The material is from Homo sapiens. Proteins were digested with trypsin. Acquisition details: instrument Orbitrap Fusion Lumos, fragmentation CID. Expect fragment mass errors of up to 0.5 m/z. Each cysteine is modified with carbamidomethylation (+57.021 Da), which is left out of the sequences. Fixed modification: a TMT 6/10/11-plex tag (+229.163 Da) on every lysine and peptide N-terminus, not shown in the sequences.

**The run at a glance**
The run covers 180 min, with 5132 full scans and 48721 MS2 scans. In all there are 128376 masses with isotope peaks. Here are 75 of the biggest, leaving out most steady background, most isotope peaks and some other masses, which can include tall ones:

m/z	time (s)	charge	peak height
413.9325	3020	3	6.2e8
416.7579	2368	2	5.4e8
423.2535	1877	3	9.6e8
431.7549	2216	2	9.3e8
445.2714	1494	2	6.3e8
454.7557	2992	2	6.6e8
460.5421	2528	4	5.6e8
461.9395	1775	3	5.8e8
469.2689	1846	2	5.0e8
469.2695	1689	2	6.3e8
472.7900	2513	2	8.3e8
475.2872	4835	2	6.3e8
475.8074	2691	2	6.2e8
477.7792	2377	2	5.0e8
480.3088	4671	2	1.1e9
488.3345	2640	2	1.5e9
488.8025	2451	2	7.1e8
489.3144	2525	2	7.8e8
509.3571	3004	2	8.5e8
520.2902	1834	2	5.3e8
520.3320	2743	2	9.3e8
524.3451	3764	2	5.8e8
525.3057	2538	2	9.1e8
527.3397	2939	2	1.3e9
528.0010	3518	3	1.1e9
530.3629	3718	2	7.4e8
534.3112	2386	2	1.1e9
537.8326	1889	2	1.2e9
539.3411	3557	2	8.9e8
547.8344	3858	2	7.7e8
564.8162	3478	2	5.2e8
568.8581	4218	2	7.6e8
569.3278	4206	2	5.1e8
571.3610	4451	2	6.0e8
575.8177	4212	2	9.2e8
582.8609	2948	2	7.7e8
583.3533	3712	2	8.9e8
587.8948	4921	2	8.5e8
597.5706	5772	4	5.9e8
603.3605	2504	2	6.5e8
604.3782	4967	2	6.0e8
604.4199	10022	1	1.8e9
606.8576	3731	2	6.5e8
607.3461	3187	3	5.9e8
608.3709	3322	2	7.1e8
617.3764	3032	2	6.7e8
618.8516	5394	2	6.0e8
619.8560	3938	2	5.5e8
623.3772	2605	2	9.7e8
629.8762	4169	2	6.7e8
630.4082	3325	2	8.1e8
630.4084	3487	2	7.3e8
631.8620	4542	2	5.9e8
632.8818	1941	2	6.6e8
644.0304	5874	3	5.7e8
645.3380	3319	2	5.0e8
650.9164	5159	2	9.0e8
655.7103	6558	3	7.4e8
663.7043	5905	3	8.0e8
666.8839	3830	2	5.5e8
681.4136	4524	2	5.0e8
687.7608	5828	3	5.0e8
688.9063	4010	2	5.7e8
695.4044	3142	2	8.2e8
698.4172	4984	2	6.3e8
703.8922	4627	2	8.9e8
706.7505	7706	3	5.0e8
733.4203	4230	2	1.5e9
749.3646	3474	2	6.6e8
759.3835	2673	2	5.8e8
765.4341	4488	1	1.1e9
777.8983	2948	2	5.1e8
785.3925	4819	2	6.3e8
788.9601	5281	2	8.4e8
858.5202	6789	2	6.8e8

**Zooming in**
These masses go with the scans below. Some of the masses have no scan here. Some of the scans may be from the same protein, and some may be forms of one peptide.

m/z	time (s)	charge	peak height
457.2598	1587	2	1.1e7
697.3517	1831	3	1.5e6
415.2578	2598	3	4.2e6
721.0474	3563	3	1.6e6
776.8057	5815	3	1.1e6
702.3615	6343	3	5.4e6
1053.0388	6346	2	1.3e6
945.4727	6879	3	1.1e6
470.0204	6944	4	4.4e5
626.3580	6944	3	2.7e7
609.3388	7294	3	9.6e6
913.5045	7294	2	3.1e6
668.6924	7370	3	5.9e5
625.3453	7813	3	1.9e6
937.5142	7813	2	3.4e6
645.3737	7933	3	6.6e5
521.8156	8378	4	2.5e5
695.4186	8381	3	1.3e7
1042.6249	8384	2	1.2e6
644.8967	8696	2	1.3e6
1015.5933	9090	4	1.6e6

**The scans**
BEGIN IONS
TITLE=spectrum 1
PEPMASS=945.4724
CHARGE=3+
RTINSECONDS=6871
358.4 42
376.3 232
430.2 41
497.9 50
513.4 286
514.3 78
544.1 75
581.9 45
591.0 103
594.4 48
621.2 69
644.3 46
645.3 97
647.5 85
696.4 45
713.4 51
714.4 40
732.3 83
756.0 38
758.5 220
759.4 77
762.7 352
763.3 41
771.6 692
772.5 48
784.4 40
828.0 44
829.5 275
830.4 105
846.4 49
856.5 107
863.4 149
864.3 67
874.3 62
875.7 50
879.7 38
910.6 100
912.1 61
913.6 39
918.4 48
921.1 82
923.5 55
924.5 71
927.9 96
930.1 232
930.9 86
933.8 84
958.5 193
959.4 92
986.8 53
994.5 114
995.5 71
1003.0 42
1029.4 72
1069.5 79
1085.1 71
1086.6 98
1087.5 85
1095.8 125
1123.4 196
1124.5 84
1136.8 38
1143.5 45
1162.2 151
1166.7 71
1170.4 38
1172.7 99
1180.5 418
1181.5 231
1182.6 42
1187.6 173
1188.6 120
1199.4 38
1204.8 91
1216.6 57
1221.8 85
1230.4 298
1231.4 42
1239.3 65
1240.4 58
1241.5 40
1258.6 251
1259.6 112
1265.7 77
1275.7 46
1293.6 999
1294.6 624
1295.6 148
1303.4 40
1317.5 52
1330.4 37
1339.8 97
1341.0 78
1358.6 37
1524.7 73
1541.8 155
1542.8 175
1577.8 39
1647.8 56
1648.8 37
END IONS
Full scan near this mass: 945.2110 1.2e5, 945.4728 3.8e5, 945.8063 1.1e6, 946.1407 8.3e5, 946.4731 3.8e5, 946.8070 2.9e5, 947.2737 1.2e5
Fragment assignments:
376.3: y1
513.4: y2
514.3: y2 iso1
591.0: b8++
594.4: y8++
644.3: y3
645.3: b3
647.5: b9++
732.3: b4
758.5: y4
759.4: y4 iso1
762.7: y12-H2O++
771.6: y12++
828.0: y13++
829.5: y5
830.4: y5 iso1
846.4: b5-NH3
856.5: y14++
863.4: b5
864.3: b5 iso1
921.1: y15++
930.1: b15-H2O++
958.5: y6
959.4: y6 iso1
994.5: b6
995.5: b6 iso1
1069.5: y7-NH3
1086.6: y7
1087.5: y7 iso1
1095.8: y18++
1123.4: b7
1124.5: b7 iso1
1180.5: b8
1181.5: b8 iso1
1187.6: y8
1188.6: y8 iso1
1230.4: b20++ or y20-H2O++
1239.3: y20++
1258.6: y9
1259.6: y9 iso1
1265.7: a9
1275.7: b9-H2O
1293.6: b9
1294.6: b9 iso1
1541.8: y12
1542.8: y12 iso1
1647.8: b13
1648.8: b13 iso1
Rank 1: QWTSMMEGLPSVATQEANMHK
Chance of being right: 99%
From: Trinucleotide repeat-containing gene 6B protein (TNRC6B, Q9UPQ9)

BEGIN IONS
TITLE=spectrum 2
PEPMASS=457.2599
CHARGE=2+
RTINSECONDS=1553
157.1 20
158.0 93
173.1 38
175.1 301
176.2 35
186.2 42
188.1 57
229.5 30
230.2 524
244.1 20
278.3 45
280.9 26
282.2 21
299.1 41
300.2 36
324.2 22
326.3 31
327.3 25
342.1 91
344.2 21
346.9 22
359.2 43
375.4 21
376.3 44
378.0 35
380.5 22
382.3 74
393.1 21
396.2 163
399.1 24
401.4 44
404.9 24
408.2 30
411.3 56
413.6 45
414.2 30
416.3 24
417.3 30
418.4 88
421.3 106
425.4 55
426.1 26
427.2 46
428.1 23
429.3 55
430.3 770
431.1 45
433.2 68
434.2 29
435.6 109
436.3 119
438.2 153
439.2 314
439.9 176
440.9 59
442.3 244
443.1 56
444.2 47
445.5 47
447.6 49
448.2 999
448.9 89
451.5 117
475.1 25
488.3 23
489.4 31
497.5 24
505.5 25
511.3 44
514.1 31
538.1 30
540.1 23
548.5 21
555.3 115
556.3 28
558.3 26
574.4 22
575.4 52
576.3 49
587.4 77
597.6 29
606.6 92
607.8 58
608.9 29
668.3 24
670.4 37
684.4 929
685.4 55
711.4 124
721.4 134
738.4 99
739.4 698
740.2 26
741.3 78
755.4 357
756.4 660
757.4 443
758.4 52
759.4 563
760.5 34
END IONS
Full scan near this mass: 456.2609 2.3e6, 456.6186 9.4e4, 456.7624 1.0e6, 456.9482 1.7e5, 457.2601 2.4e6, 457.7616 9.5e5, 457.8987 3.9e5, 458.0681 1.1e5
Fragment assignments: -
Rank 1: unknown

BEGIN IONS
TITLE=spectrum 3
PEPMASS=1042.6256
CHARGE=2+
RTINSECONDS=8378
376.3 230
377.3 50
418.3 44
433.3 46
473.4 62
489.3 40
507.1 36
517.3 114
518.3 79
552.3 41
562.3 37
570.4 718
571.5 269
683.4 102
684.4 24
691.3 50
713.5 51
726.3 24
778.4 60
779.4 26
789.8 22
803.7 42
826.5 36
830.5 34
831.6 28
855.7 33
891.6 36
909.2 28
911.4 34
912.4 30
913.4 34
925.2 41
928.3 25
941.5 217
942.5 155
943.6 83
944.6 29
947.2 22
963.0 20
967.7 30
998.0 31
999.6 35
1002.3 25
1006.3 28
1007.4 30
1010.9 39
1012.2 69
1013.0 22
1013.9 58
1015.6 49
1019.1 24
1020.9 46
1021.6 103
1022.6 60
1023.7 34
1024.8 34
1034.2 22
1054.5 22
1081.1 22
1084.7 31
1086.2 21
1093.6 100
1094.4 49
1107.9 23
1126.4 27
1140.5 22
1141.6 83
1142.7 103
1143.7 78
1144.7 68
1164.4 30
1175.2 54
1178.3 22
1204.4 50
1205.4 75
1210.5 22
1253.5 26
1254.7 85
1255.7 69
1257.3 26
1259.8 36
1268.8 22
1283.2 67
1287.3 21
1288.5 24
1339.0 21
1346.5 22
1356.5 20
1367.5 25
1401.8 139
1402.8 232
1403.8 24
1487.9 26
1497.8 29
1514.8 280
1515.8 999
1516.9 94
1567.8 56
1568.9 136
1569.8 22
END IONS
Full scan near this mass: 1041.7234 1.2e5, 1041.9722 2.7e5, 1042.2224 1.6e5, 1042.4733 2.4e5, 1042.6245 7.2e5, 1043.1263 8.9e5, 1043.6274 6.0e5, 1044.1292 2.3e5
Fragment assignments:
376.3: y1
377.3: y1 iso1
418.3: b2
473.4: y2
489.3: a3
517.3: b3
552.3: y3-H2O
570.4: y3
571.5: y3 iso1
683.4: y4
684.4: y4 iso1
713.5: b5
826.5: b6
830.5: y5
941.5: b7
942.5: b7 iso1
943.6: y6
944.6: y6 iso1
1054.5: y7-H2O
1141.6: b9
1254.7: b10
1255.7: b10 iso1
1401.8: b11
1514.8: b12
1567.8: y12
Rank 1: TSVPVLDAELFIPPK
Chance of being right: 99%
From: Elongator complex protein 1 (ELP1, O95163)

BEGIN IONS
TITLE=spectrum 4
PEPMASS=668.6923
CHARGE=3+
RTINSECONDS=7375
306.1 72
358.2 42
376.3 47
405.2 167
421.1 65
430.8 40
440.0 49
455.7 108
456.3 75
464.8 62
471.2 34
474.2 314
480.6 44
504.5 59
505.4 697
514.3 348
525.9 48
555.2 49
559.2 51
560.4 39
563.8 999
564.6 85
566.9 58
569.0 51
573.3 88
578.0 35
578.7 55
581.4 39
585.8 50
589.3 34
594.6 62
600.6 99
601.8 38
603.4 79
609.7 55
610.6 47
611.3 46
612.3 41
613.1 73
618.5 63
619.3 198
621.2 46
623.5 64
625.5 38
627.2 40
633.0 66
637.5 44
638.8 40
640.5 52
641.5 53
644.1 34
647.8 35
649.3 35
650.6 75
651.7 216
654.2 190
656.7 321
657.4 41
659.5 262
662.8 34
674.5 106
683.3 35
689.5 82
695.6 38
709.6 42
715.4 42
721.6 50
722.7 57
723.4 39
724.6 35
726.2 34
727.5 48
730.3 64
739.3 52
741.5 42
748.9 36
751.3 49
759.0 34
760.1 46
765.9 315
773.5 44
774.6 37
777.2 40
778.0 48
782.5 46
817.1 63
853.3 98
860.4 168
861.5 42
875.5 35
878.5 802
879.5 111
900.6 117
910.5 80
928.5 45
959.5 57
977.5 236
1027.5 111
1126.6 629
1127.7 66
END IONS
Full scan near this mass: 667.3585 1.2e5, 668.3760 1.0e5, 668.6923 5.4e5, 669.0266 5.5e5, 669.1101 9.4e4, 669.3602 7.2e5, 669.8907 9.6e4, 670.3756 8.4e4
Fragment assignments:
306.1: y2
474.2: y4
505.4: b8-H2O++
514.3: b8++
559.2: b3
563.8: b9++
765.9: b13++
860.4: y8-H2O
861.5: y8-H2O iso1
878.5: y8
879.5: y8 iso1
900.6: b16++
910.5: b7-H2O
928.5: b7
977.5: y9
1027.5: b8
1126.6: b9
1127.7: b9 iso1
Rank 1: EAEPNASVVPPPLPATW
Chance of being right: 90%
From: [F-actin]-monooxygenase MICAL3 (MICAL3, Q7RTP6)

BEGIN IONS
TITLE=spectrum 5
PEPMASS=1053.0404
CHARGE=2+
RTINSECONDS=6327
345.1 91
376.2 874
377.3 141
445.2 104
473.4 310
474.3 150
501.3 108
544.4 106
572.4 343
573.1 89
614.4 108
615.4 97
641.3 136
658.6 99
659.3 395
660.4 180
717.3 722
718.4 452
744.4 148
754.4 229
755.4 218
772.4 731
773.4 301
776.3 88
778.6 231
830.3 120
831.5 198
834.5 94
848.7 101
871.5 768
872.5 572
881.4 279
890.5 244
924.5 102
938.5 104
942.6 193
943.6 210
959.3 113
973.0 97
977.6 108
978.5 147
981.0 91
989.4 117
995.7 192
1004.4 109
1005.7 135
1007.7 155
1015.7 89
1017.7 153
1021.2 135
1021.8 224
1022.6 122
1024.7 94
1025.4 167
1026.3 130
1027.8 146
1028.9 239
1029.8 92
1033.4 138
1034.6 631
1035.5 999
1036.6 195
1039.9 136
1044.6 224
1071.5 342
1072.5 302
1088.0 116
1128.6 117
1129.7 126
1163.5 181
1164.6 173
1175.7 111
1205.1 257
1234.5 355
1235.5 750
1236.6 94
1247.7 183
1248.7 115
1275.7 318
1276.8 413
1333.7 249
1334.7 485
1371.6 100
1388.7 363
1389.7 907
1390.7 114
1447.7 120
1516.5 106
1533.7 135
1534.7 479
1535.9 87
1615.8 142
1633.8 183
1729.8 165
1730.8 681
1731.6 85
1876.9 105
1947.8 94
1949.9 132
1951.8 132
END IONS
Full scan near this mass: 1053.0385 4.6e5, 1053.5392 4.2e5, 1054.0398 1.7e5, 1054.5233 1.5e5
Fragment assignments:
376.2: y4
377.3: y4 iso1
445.2: a2
473.4: b2
544.4: a3
572.4: b3
641.3: b4-H2O
659.3: b4
660.4: b4 iso1
717.3: y7
744.4: a5
754.4: b5-H2O
772.4: b5
773.4: b5 iso1
830.3: y8
871.5: b6
881.4: y17++
924.5: b7-H2O
942.6: b7
977.6: y9
1034.6: y10
1071.5: b8
1128.6: b9
1163.5: y11
1234.5: y12
1247.7: a10
1275.7: b10
1333.7: y13
1371.6: b11-NH3
1388.7: b11
1533.7: y15
1615.8: y16-NH3
1729.8: b14
Rank 1: NEVSLVAEGFLPEDGSGR
Chance of being right: 99%
From: Elongator complex protein 1 (ELP1, O95163)

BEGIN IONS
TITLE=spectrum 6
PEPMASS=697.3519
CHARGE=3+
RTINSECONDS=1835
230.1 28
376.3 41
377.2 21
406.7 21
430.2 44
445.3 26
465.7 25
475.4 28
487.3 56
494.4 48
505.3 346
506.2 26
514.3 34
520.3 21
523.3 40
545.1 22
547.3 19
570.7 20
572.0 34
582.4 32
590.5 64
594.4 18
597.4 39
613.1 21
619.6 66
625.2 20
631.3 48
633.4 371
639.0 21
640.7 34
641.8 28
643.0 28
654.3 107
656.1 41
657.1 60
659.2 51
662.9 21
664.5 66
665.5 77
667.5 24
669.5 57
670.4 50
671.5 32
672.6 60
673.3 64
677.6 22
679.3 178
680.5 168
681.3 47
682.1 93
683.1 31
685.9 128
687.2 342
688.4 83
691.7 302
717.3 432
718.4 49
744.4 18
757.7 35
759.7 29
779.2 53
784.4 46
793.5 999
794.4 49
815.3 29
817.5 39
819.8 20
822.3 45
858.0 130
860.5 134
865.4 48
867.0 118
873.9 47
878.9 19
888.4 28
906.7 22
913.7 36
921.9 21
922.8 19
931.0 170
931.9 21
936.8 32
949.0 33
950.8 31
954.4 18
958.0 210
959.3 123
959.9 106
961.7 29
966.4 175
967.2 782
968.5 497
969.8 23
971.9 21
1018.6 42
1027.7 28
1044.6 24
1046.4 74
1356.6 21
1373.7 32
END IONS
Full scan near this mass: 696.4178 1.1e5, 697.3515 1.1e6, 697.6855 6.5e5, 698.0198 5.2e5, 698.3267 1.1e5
Fragment assignments:
376.3: y1
430.2: a2
494.4: y7++
505.3: y2
506.2: y2 iso1
659.2: b4
687.2: b11++
691.7: prec-H2O+++
717.3: y4
718.4: y4 iso1
793.5: b13++
858.0: b14++
860.5: b6
873.9: y14++
1044.6: y8
1046.4: b7
1373.7: b11
Rank 1: NNNSSNWGGGRPDEK
Chance of being right: 99%
From: Trinucleotide repeat-containing gene 6B protein (TNRC6B, Q9UPQ9)

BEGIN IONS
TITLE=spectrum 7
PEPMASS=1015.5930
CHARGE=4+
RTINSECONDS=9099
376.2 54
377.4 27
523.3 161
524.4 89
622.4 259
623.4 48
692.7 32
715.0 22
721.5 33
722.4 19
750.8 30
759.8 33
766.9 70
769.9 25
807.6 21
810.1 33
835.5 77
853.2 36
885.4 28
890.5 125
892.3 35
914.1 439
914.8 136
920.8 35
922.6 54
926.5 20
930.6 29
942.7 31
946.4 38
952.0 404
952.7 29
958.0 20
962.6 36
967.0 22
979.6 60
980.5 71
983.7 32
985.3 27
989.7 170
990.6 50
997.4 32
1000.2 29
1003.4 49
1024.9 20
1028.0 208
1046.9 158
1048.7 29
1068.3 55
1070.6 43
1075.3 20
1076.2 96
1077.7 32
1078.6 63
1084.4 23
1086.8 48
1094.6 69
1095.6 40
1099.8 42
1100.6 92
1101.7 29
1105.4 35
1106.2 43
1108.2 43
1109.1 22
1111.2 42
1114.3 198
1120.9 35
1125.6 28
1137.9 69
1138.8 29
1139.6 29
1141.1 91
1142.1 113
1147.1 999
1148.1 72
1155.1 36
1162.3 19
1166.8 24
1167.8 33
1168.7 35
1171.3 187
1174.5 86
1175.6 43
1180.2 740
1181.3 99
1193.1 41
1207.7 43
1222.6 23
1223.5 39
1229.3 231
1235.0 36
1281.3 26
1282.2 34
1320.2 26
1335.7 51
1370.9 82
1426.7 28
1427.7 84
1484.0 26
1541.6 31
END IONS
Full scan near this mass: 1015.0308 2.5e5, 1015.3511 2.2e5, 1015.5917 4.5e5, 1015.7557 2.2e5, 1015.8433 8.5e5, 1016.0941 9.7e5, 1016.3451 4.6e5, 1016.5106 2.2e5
Fragment assignments:
376.2: y1
523.3: y2
622.4: y3
623.4: y3 iso1
721.5: y4
722.4: y4 iso1
835.5: y5
890.5: b17+++
914.1: b18+++
922.6: y6
952.0: b19+++
979.6: y7
1028.0: b21+++
1046.9: b22+++
1094.6: y8
1095.6: y8 iso1
1147.1: b25+++
1166.8: y17++
1207.7: y9
1370.9: b8
Rank 1: QKLEAQLTENNIVKEELALLDGSNVVFK
Chance of being right: 99%
From: Prefoldin subunit 6 (PFDN6, O15212)

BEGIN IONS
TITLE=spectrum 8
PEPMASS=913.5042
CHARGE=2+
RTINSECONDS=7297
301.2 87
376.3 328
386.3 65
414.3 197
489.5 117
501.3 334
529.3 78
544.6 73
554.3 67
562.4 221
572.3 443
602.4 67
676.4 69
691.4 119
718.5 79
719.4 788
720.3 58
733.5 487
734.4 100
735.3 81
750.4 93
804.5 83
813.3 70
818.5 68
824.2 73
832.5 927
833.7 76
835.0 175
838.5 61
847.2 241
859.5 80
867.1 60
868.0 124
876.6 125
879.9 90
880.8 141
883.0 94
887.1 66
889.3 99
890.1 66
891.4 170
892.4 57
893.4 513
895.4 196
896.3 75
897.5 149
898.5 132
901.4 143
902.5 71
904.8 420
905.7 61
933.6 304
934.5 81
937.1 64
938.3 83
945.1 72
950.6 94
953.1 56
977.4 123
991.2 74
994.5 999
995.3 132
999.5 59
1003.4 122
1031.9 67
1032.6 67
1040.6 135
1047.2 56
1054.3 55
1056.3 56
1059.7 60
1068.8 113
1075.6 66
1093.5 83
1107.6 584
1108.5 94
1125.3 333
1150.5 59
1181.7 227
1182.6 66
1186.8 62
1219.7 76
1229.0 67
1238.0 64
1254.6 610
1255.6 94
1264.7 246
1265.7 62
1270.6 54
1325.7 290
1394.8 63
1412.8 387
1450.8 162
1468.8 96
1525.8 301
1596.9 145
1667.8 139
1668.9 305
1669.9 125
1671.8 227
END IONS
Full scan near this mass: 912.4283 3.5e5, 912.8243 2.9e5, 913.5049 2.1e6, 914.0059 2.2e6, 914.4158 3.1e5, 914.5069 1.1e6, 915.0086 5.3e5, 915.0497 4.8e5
Fragment assignments:
301.2: b1
376.3: y1
386.3: a2
414.3: b2
501.3: b3
554.3: b4-H2O
562.4: y2
572.3: b4
676.4: y3
691.4: a5
719.4: b5
720.3: b5 iso1
733.5: y4
734.4: y4 iso1
832.5: b6
833.7: b6 iso1
893.4: y5
904.8: prec-H2O++
933.6: b7
934.5: b7 iso1
977.4: y6-NH3
994.5: y6
995.3: y6 iso1
1075.6: b8-H2O
1093.5: b8
1107.6: y7
1108.5: y7 iso1
1150.5: b9
1254.6: y8
1255.6: y8 iso1
1264.7: b10
1265.7: b10 iso1
1325.7: y9
1394.8: y10-H2O
1412.8: y10
1450.8: b11
1525.8: y11
Rank 1: ALSAFLTCGNWK
Chance of being right: 99%
From: Elongator complex protein 1 (ELP1, O95163)

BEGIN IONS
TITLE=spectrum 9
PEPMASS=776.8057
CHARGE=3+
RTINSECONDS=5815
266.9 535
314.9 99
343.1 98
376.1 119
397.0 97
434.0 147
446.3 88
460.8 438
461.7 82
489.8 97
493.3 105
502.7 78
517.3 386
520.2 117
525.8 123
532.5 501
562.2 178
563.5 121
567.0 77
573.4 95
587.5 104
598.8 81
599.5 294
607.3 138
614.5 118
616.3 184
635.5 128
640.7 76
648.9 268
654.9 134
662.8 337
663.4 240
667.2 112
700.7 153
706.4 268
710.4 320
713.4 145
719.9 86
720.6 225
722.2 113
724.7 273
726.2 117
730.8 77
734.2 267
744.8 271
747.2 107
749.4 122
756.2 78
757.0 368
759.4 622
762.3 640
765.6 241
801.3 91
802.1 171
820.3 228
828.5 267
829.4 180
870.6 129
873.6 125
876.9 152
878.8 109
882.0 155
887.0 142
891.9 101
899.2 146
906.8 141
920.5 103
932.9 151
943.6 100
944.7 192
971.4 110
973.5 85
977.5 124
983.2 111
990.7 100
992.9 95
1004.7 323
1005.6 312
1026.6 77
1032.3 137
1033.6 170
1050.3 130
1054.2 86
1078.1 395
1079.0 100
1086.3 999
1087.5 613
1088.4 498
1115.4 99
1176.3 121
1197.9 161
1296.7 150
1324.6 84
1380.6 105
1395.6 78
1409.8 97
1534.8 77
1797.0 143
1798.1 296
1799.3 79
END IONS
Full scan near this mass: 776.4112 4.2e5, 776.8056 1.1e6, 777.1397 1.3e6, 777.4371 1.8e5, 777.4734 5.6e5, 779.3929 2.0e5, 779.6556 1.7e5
Fragment assignments:
266.9: y2++
460.8: b4++
502.7: y6++
517.3: b5++
532.5: y2
567.0: y7++
587.5: b1
598.8: b6++
662.8: b7++
899.2: b11++
920.5: b4
1004.7: y6
1033.6: b5
1078.1: b12++
1534.8: b9
1797.0: b11
Rank 1: KYAVLYQPLFDKR
Chance of being right: 99%
From: Nucleosome assembly protein 1-like 1 (NAP1L1, P55209)

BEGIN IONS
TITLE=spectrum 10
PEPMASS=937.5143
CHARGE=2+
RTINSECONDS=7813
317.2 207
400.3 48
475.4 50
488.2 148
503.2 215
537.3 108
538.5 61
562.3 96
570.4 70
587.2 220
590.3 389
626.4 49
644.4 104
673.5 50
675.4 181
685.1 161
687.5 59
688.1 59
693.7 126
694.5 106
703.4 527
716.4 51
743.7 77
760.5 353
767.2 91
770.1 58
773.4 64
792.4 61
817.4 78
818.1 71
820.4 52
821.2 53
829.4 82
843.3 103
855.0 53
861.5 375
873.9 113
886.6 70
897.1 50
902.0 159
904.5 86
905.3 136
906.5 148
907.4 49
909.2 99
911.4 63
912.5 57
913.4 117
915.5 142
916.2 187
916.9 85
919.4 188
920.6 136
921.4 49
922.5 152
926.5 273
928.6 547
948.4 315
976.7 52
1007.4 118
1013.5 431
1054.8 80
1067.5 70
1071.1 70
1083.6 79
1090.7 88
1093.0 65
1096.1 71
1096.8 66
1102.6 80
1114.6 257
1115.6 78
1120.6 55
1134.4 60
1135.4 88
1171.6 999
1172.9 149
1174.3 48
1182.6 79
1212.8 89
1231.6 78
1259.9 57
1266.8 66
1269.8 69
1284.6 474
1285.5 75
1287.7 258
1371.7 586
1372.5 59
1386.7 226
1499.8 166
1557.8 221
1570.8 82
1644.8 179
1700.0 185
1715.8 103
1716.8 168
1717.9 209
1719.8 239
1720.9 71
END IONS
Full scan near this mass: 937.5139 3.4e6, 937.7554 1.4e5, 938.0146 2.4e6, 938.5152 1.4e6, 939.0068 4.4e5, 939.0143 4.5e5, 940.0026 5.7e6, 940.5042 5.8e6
Fragment assignments:
317.2: b1
475.4: a2
488.2: y4
503.2: b2
562.3: a3
570.4: y5-NH3
587.2: y5
590.3: b3
675.4: a4
703.4: b4
716.4: y6
760.5: b5
829.4: y7
861.5: b6
926.5: y8
928.6: prec-H2O++
948.4: b7
1013.5: y9
1114.6: y10
1115.6: y10 iso1
1171.6: y11
1266.8: y12-H2O
1284.6: y12
1285.5: y12 iso1
1287.7: b10
1371.7: y13
1372.5: y13 iso1
1386.7: b11
1499.8: b12
1557.8: y14
1570.8: b13
1700.0: b14
Rank 1: SWSLGTSPLEVLAER
Chance of being right: 99%
From: [F-actin]-monooxygenase MICAL3 (MICAL3, Q7RTP6)

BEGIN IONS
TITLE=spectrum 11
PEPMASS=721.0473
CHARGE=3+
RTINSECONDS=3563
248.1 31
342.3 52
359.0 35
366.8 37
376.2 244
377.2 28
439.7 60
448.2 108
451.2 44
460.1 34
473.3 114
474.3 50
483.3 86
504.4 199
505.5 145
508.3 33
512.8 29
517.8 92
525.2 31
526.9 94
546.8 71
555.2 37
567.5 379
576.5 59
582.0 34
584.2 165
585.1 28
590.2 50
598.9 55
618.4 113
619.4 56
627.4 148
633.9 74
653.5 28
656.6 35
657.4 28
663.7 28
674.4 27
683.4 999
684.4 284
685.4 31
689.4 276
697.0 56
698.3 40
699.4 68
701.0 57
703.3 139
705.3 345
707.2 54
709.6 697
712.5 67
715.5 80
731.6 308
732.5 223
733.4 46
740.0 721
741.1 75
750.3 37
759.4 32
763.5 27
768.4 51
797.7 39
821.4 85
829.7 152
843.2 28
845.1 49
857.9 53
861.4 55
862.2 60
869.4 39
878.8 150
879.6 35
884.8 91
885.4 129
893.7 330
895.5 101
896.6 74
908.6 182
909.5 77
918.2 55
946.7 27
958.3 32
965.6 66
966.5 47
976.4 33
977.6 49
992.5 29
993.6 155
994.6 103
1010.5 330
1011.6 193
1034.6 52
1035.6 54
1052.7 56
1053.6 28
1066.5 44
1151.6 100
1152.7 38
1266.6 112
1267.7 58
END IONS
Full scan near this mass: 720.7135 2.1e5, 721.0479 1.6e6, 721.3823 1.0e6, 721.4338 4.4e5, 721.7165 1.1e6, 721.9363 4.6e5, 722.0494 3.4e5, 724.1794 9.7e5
Fragment assignments:
376.2: y1
377.2: y1 iso1
448.2: y5++
473.3: b2
483.3: b7++
504.4: y2
517.8: b8-H2O++
526.9: b8++
567.5: b9-H2O++
598.9: y8++
618.4: y3
619.4: y3 iso1
627.4: y9++
683.4: b4
684.4: b4 iso1
732.5: y4
733.4: y4 iso1
740.0: y11++
829.7: b13++
845.1: y13++
893.7: b14++
895.5: y5
896.6: y5 iso1
908.6: b6
909.5: b6 iso1
965.6: b7
966.5: b7 iso1
992.5: y6-H2O
993.6: y6-NH3
994.6: y6-NH3 iso1
1010.5: y6
1011.6: y6 iso1
1034.6: b8-H2O
1052.7: b8
1053.6: b8 iso1
1151.6: b9
1152.7: b9 iso1
1266.6: b10
1267.7: b10 iso1
Rank 1: ENPLPQGSVDYNNQK
Chance of being right: 99%
From: Isoform 3 of Tudor domain-containing protein 3 (TDRD3, Q9H7E2-3) (or a close relative)

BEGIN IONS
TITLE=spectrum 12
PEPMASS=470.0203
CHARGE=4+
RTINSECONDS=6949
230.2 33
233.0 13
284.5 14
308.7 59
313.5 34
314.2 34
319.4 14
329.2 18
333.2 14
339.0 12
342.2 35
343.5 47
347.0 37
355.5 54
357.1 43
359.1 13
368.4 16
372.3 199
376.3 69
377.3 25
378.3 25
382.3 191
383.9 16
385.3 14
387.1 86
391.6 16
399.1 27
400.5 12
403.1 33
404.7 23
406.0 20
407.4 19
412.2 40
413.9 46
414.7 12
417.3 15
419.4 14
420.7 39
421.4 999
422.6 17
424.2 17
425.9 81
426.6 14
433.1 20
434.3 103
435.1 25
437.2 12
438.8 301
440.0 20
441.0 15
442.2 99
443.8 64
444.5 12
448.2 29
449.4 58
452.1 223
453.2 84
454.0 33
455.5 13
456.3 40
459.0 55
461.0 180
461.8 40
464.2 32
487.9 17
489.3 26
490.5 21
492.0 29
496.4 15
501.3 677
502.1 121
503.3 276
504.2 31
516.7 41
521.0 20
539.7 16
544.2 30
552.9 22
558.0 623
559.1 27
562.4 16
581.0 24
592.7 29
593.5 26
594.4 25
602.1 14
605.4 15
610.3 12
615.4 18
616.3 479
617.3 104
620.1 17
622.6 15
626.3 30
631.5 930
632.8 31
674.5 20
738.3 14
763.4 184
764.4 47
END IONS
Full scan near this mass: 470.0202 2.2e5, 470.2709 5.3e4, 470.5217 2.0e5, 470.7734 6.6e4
Fragment assignments:
372.3: y7+++
376.3: y1
377.3: y1 iso1
382.3: b5++
421.4: y8+++
438.8: b6++
489.3: y2
501.3: y6++
503.3: b3
504.2: b3 iso1
558.0: y7++
616.3: b4
617.3: b4 iso1
631.5: y8++
763.4: b5
764.4: b5 iso1
Rank 1: DTGIFLDLM[Oxidation]HLK
Chance of being right: 99%
From: X-ray repair cross-complementing protein 6 (XRCC6, P12956)

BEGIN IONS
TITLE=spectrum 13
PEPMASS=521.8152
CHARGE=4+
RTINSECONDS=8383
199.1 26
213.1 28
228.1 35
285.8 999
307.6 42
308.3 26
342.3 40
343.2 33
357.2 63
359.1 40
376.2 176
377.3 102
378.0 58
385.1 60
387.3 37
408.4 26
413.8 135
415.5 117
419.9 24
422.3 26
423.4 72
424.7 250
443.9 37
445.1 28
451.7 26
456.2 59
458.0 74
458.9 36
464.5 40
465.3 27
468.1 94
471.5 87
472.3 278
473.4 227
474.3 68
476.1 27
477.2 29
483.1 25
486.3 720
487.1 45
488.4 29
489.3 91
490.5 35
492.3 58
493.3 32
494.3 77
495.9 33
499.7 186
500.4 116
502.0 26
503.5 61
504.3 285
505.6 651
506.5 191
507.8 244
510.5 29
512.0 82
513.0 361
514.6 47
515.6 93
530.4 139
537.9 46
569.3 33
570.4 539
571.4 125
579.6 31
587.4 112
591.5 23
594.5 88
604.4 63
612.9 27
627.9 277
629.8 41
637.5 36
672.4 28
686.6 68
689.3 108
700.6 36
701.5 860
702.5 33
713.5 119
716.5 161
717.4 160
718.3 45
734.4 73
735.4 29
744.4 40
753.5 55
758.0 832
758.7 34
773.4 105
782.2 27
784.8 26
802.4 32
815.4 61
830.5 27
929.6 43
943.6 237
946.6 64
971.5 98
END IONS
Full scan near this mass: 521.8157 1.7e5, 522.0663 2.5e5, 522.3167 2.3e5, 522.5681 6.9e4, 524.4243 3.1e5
Same neutral mass as scan 3, in a different charge state and at about the same time. The peaks in common include scan 3's b5, y1, y2, y3, y5 and y6.
Fragment assignments:
285.8: y3++
376.2: y1
413.8: b6++
471.5: b7++
472.3: y6++
473.4: y2
474.3: y2 iso1
489.3: a3
570.4: y3
627.9: b10++
629.8: y9++
701.5: b11++
713.5: b5
758.0: b12++
830.5: y5
943.6: y6
Rank 1: TSVPVLDAELFIPPK
Chance of being right: 99%
From: Elongator complex protein 1 (ELP1, O95163)

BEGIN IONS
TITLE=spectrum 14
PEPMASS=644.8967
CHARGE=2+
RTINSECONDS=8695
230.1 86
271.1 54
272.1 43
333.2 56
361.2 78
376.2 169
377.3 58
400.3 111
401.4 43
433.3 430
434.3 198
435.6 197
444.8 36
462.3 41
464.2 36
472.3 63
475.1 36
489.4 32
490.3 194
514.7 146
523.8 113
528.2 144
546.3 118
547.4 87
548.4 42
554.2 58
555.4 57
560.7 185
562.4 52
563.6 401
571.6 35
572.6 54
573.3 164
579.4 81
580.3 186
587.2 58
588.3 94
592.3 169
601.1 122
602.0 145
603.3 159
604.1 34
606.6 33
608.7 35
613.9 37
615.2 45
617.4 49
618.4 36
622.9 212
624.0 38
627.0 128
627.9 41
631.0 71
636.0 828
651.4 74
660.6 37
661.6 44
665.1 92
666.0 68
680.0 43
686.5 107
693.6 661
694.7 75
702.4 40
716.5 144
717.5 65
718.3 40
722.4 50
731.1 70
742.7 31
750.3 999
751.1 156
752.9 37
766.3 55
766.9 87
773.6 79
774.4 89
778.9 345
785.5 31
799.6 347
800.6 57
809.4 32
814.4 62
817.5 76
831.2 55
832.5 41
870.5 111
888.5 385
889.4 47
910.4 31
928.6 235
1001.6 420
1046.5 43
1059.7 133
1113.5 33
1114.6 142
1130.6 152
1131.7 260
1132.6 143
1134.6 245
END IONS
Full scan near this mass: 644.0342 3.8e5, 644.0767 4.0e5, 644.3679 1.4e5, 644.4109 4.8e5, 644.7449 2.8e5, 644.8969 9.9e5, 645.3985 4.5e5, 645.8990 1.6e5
Fragment assignments:
333.2: a1
361.2: b1
400.3: y7++
462.3: a2
490.3: b2
573.3: y5
603.3: b3
604.1: b3 iso1
636.0: prec-H2O++
686.5: y6
716.5: b4
717.5: b4 iso1
799.6: y7
800.6: y7 iso1
817.5: b5
870.5: b6-H2O
888.5: b6
889.4: b6 iso1
928.6: y8
1001.6: b7
1114.6: b8
Rank 1: MELLTALLR
Chance of being right: 99%
From: AP-4 complex subunit beta-1 (AP4B1, Q9Y6B7)

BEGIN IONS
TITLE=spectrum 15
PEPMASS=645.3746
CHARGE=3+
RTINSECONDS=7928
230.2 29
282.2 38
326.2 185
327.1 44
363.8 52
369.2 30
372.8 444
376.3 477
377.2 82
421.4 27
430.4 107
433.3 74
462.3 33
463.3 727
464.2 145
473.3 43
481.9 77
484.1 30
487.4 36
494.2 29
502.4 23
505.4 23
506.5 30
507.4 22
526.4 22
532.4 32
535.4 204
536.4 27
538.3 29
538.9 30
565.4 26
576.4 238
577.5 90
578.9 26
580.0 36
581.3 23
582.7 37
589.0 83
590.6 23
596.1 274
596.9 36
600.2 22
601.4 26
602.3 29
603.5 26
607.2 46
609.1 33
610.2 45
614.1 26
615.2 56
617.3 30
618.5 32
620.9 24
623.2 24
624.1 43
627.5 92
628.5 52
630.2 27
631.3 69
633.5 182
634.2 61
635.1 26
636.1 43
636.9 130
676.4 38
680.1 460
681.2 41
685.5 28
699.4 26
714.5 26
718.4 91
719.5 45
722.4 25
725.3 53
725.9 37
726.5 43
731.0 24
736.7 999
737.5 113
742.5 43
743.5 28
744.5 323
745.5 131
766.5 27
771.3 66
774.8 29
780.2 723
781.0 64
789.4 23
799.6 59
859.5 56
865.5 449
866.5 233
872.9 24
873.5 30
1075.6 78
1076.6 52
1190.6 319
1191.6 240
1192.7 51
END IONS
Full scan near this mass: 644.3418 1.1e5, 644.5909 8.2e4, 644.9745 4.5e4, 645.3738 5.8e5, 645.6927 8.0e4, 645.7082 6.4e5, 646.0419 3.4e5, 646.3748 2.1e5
Fragment assignments:
372.8: y5++
376.3: y1
377.2: y1 iso1
430.4: y6++
462.3: a2
463.3: y2
464.2: y2 iso1
535.4: y8++
576.4: y3
577.5: y3 iso1
596.1: b8++
680.1: b10++
718.4: b4
719.5: b4 iso1
726.5: y5-H2O
736.7: b11++
744.5: y5
745.5: y5 iso1
780.2: b12++
859.5: y6
865.5: b5
866.5: b5 iso1
1075.6: b7
1076.6: b7 iso1
1190.6: b8
1191.6: b8 iso1
Rank 1: LM[Oxidation]VEFPLDPALSK
Chance of being right: 99%
From: Pre-mRNA-splicing factor ATP-dependent RNA helicase PRP16 (DHX38, Q92620)

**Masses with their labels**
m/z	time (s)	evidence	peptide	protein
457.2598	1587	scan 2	unassigned	-
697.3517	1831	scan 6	NNNSSNWGGGRPDEK	TNRC6B
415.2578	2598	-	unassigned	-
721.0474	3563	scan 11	ENPLPQGSVDYNNQK	TDRD3 (or a close relative)
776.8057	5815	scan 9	KYAVLYQPLFDKR	NAP1L1
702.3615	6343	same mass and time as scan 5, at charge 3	NEVSLVAEGFLPEDGSGR	ELP1
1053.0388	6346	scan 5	NEVSLVAEGFLPEDGSGR	ELP1
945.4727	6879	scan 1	QWTSMMEGLPSVATQEANMHK	TNRC6B
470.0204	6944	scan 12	DTGIFLDLM[Oxidation]HLK	XRCC6
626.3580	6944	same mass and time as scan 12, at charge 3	DTGIFLDLM[Oxidation]HLK	XRCC6
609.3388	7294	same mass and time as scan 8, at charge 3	ALSAFLTCGNWK	ELP1
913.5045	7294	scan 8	ALSAFLTCGNWK	ELP1
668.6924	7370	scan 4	EAEPNASVVPPPLPATW	MICAL3
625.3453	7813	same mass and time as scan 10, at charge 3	SWSLGTSPLEVLAER	MICAL3
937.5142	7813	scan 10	SWSLGTSPLEVLAER	MICAL3
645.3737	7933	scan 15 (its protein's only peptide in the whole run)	LM[Oxidation]VEFPLDPALSK	DHX38 (rests on one peptide)
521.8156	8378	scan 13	TSVPVLDAELFIPPK	ELP1
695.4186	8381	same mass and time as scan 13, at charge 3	TSVPVLDAELFIPPK	ELP1
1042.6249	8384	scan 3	TSVPVLDAELFIPPK	ELP1
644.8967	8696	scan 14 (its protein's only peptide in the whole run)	MELLTALLR	AP4B1 (rests on one peptide)
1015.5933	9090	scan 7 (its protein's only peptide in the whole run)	QKLEAQLTENNIVKEELALLDGSNVVFK	PFDN6 (rests on one peptide)

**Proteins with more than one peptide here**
- Scans 1 and 6: 2 peptides of Trinucleotide repeat-containing gene 6B protein (TNRC6B, Q9UPQ9). These scans cover residues 703-717 and 1398-1418 of its 1833 residues.
- Scans 3, 5, 8 and 13: 3 peptides of Elongator complex protein 1 (ELP1, O95163). These scans cover residues 53-70, 1018-1029 and 1305-1319 of its 1332 residues.
- Scans 4 and 10: 2 peptides of [F-actin]-monooxygenase MICAL3 (MICAL3, Q7RTP6). These scans cover residues 427-441 and 1478-1494 of its 2002 residues.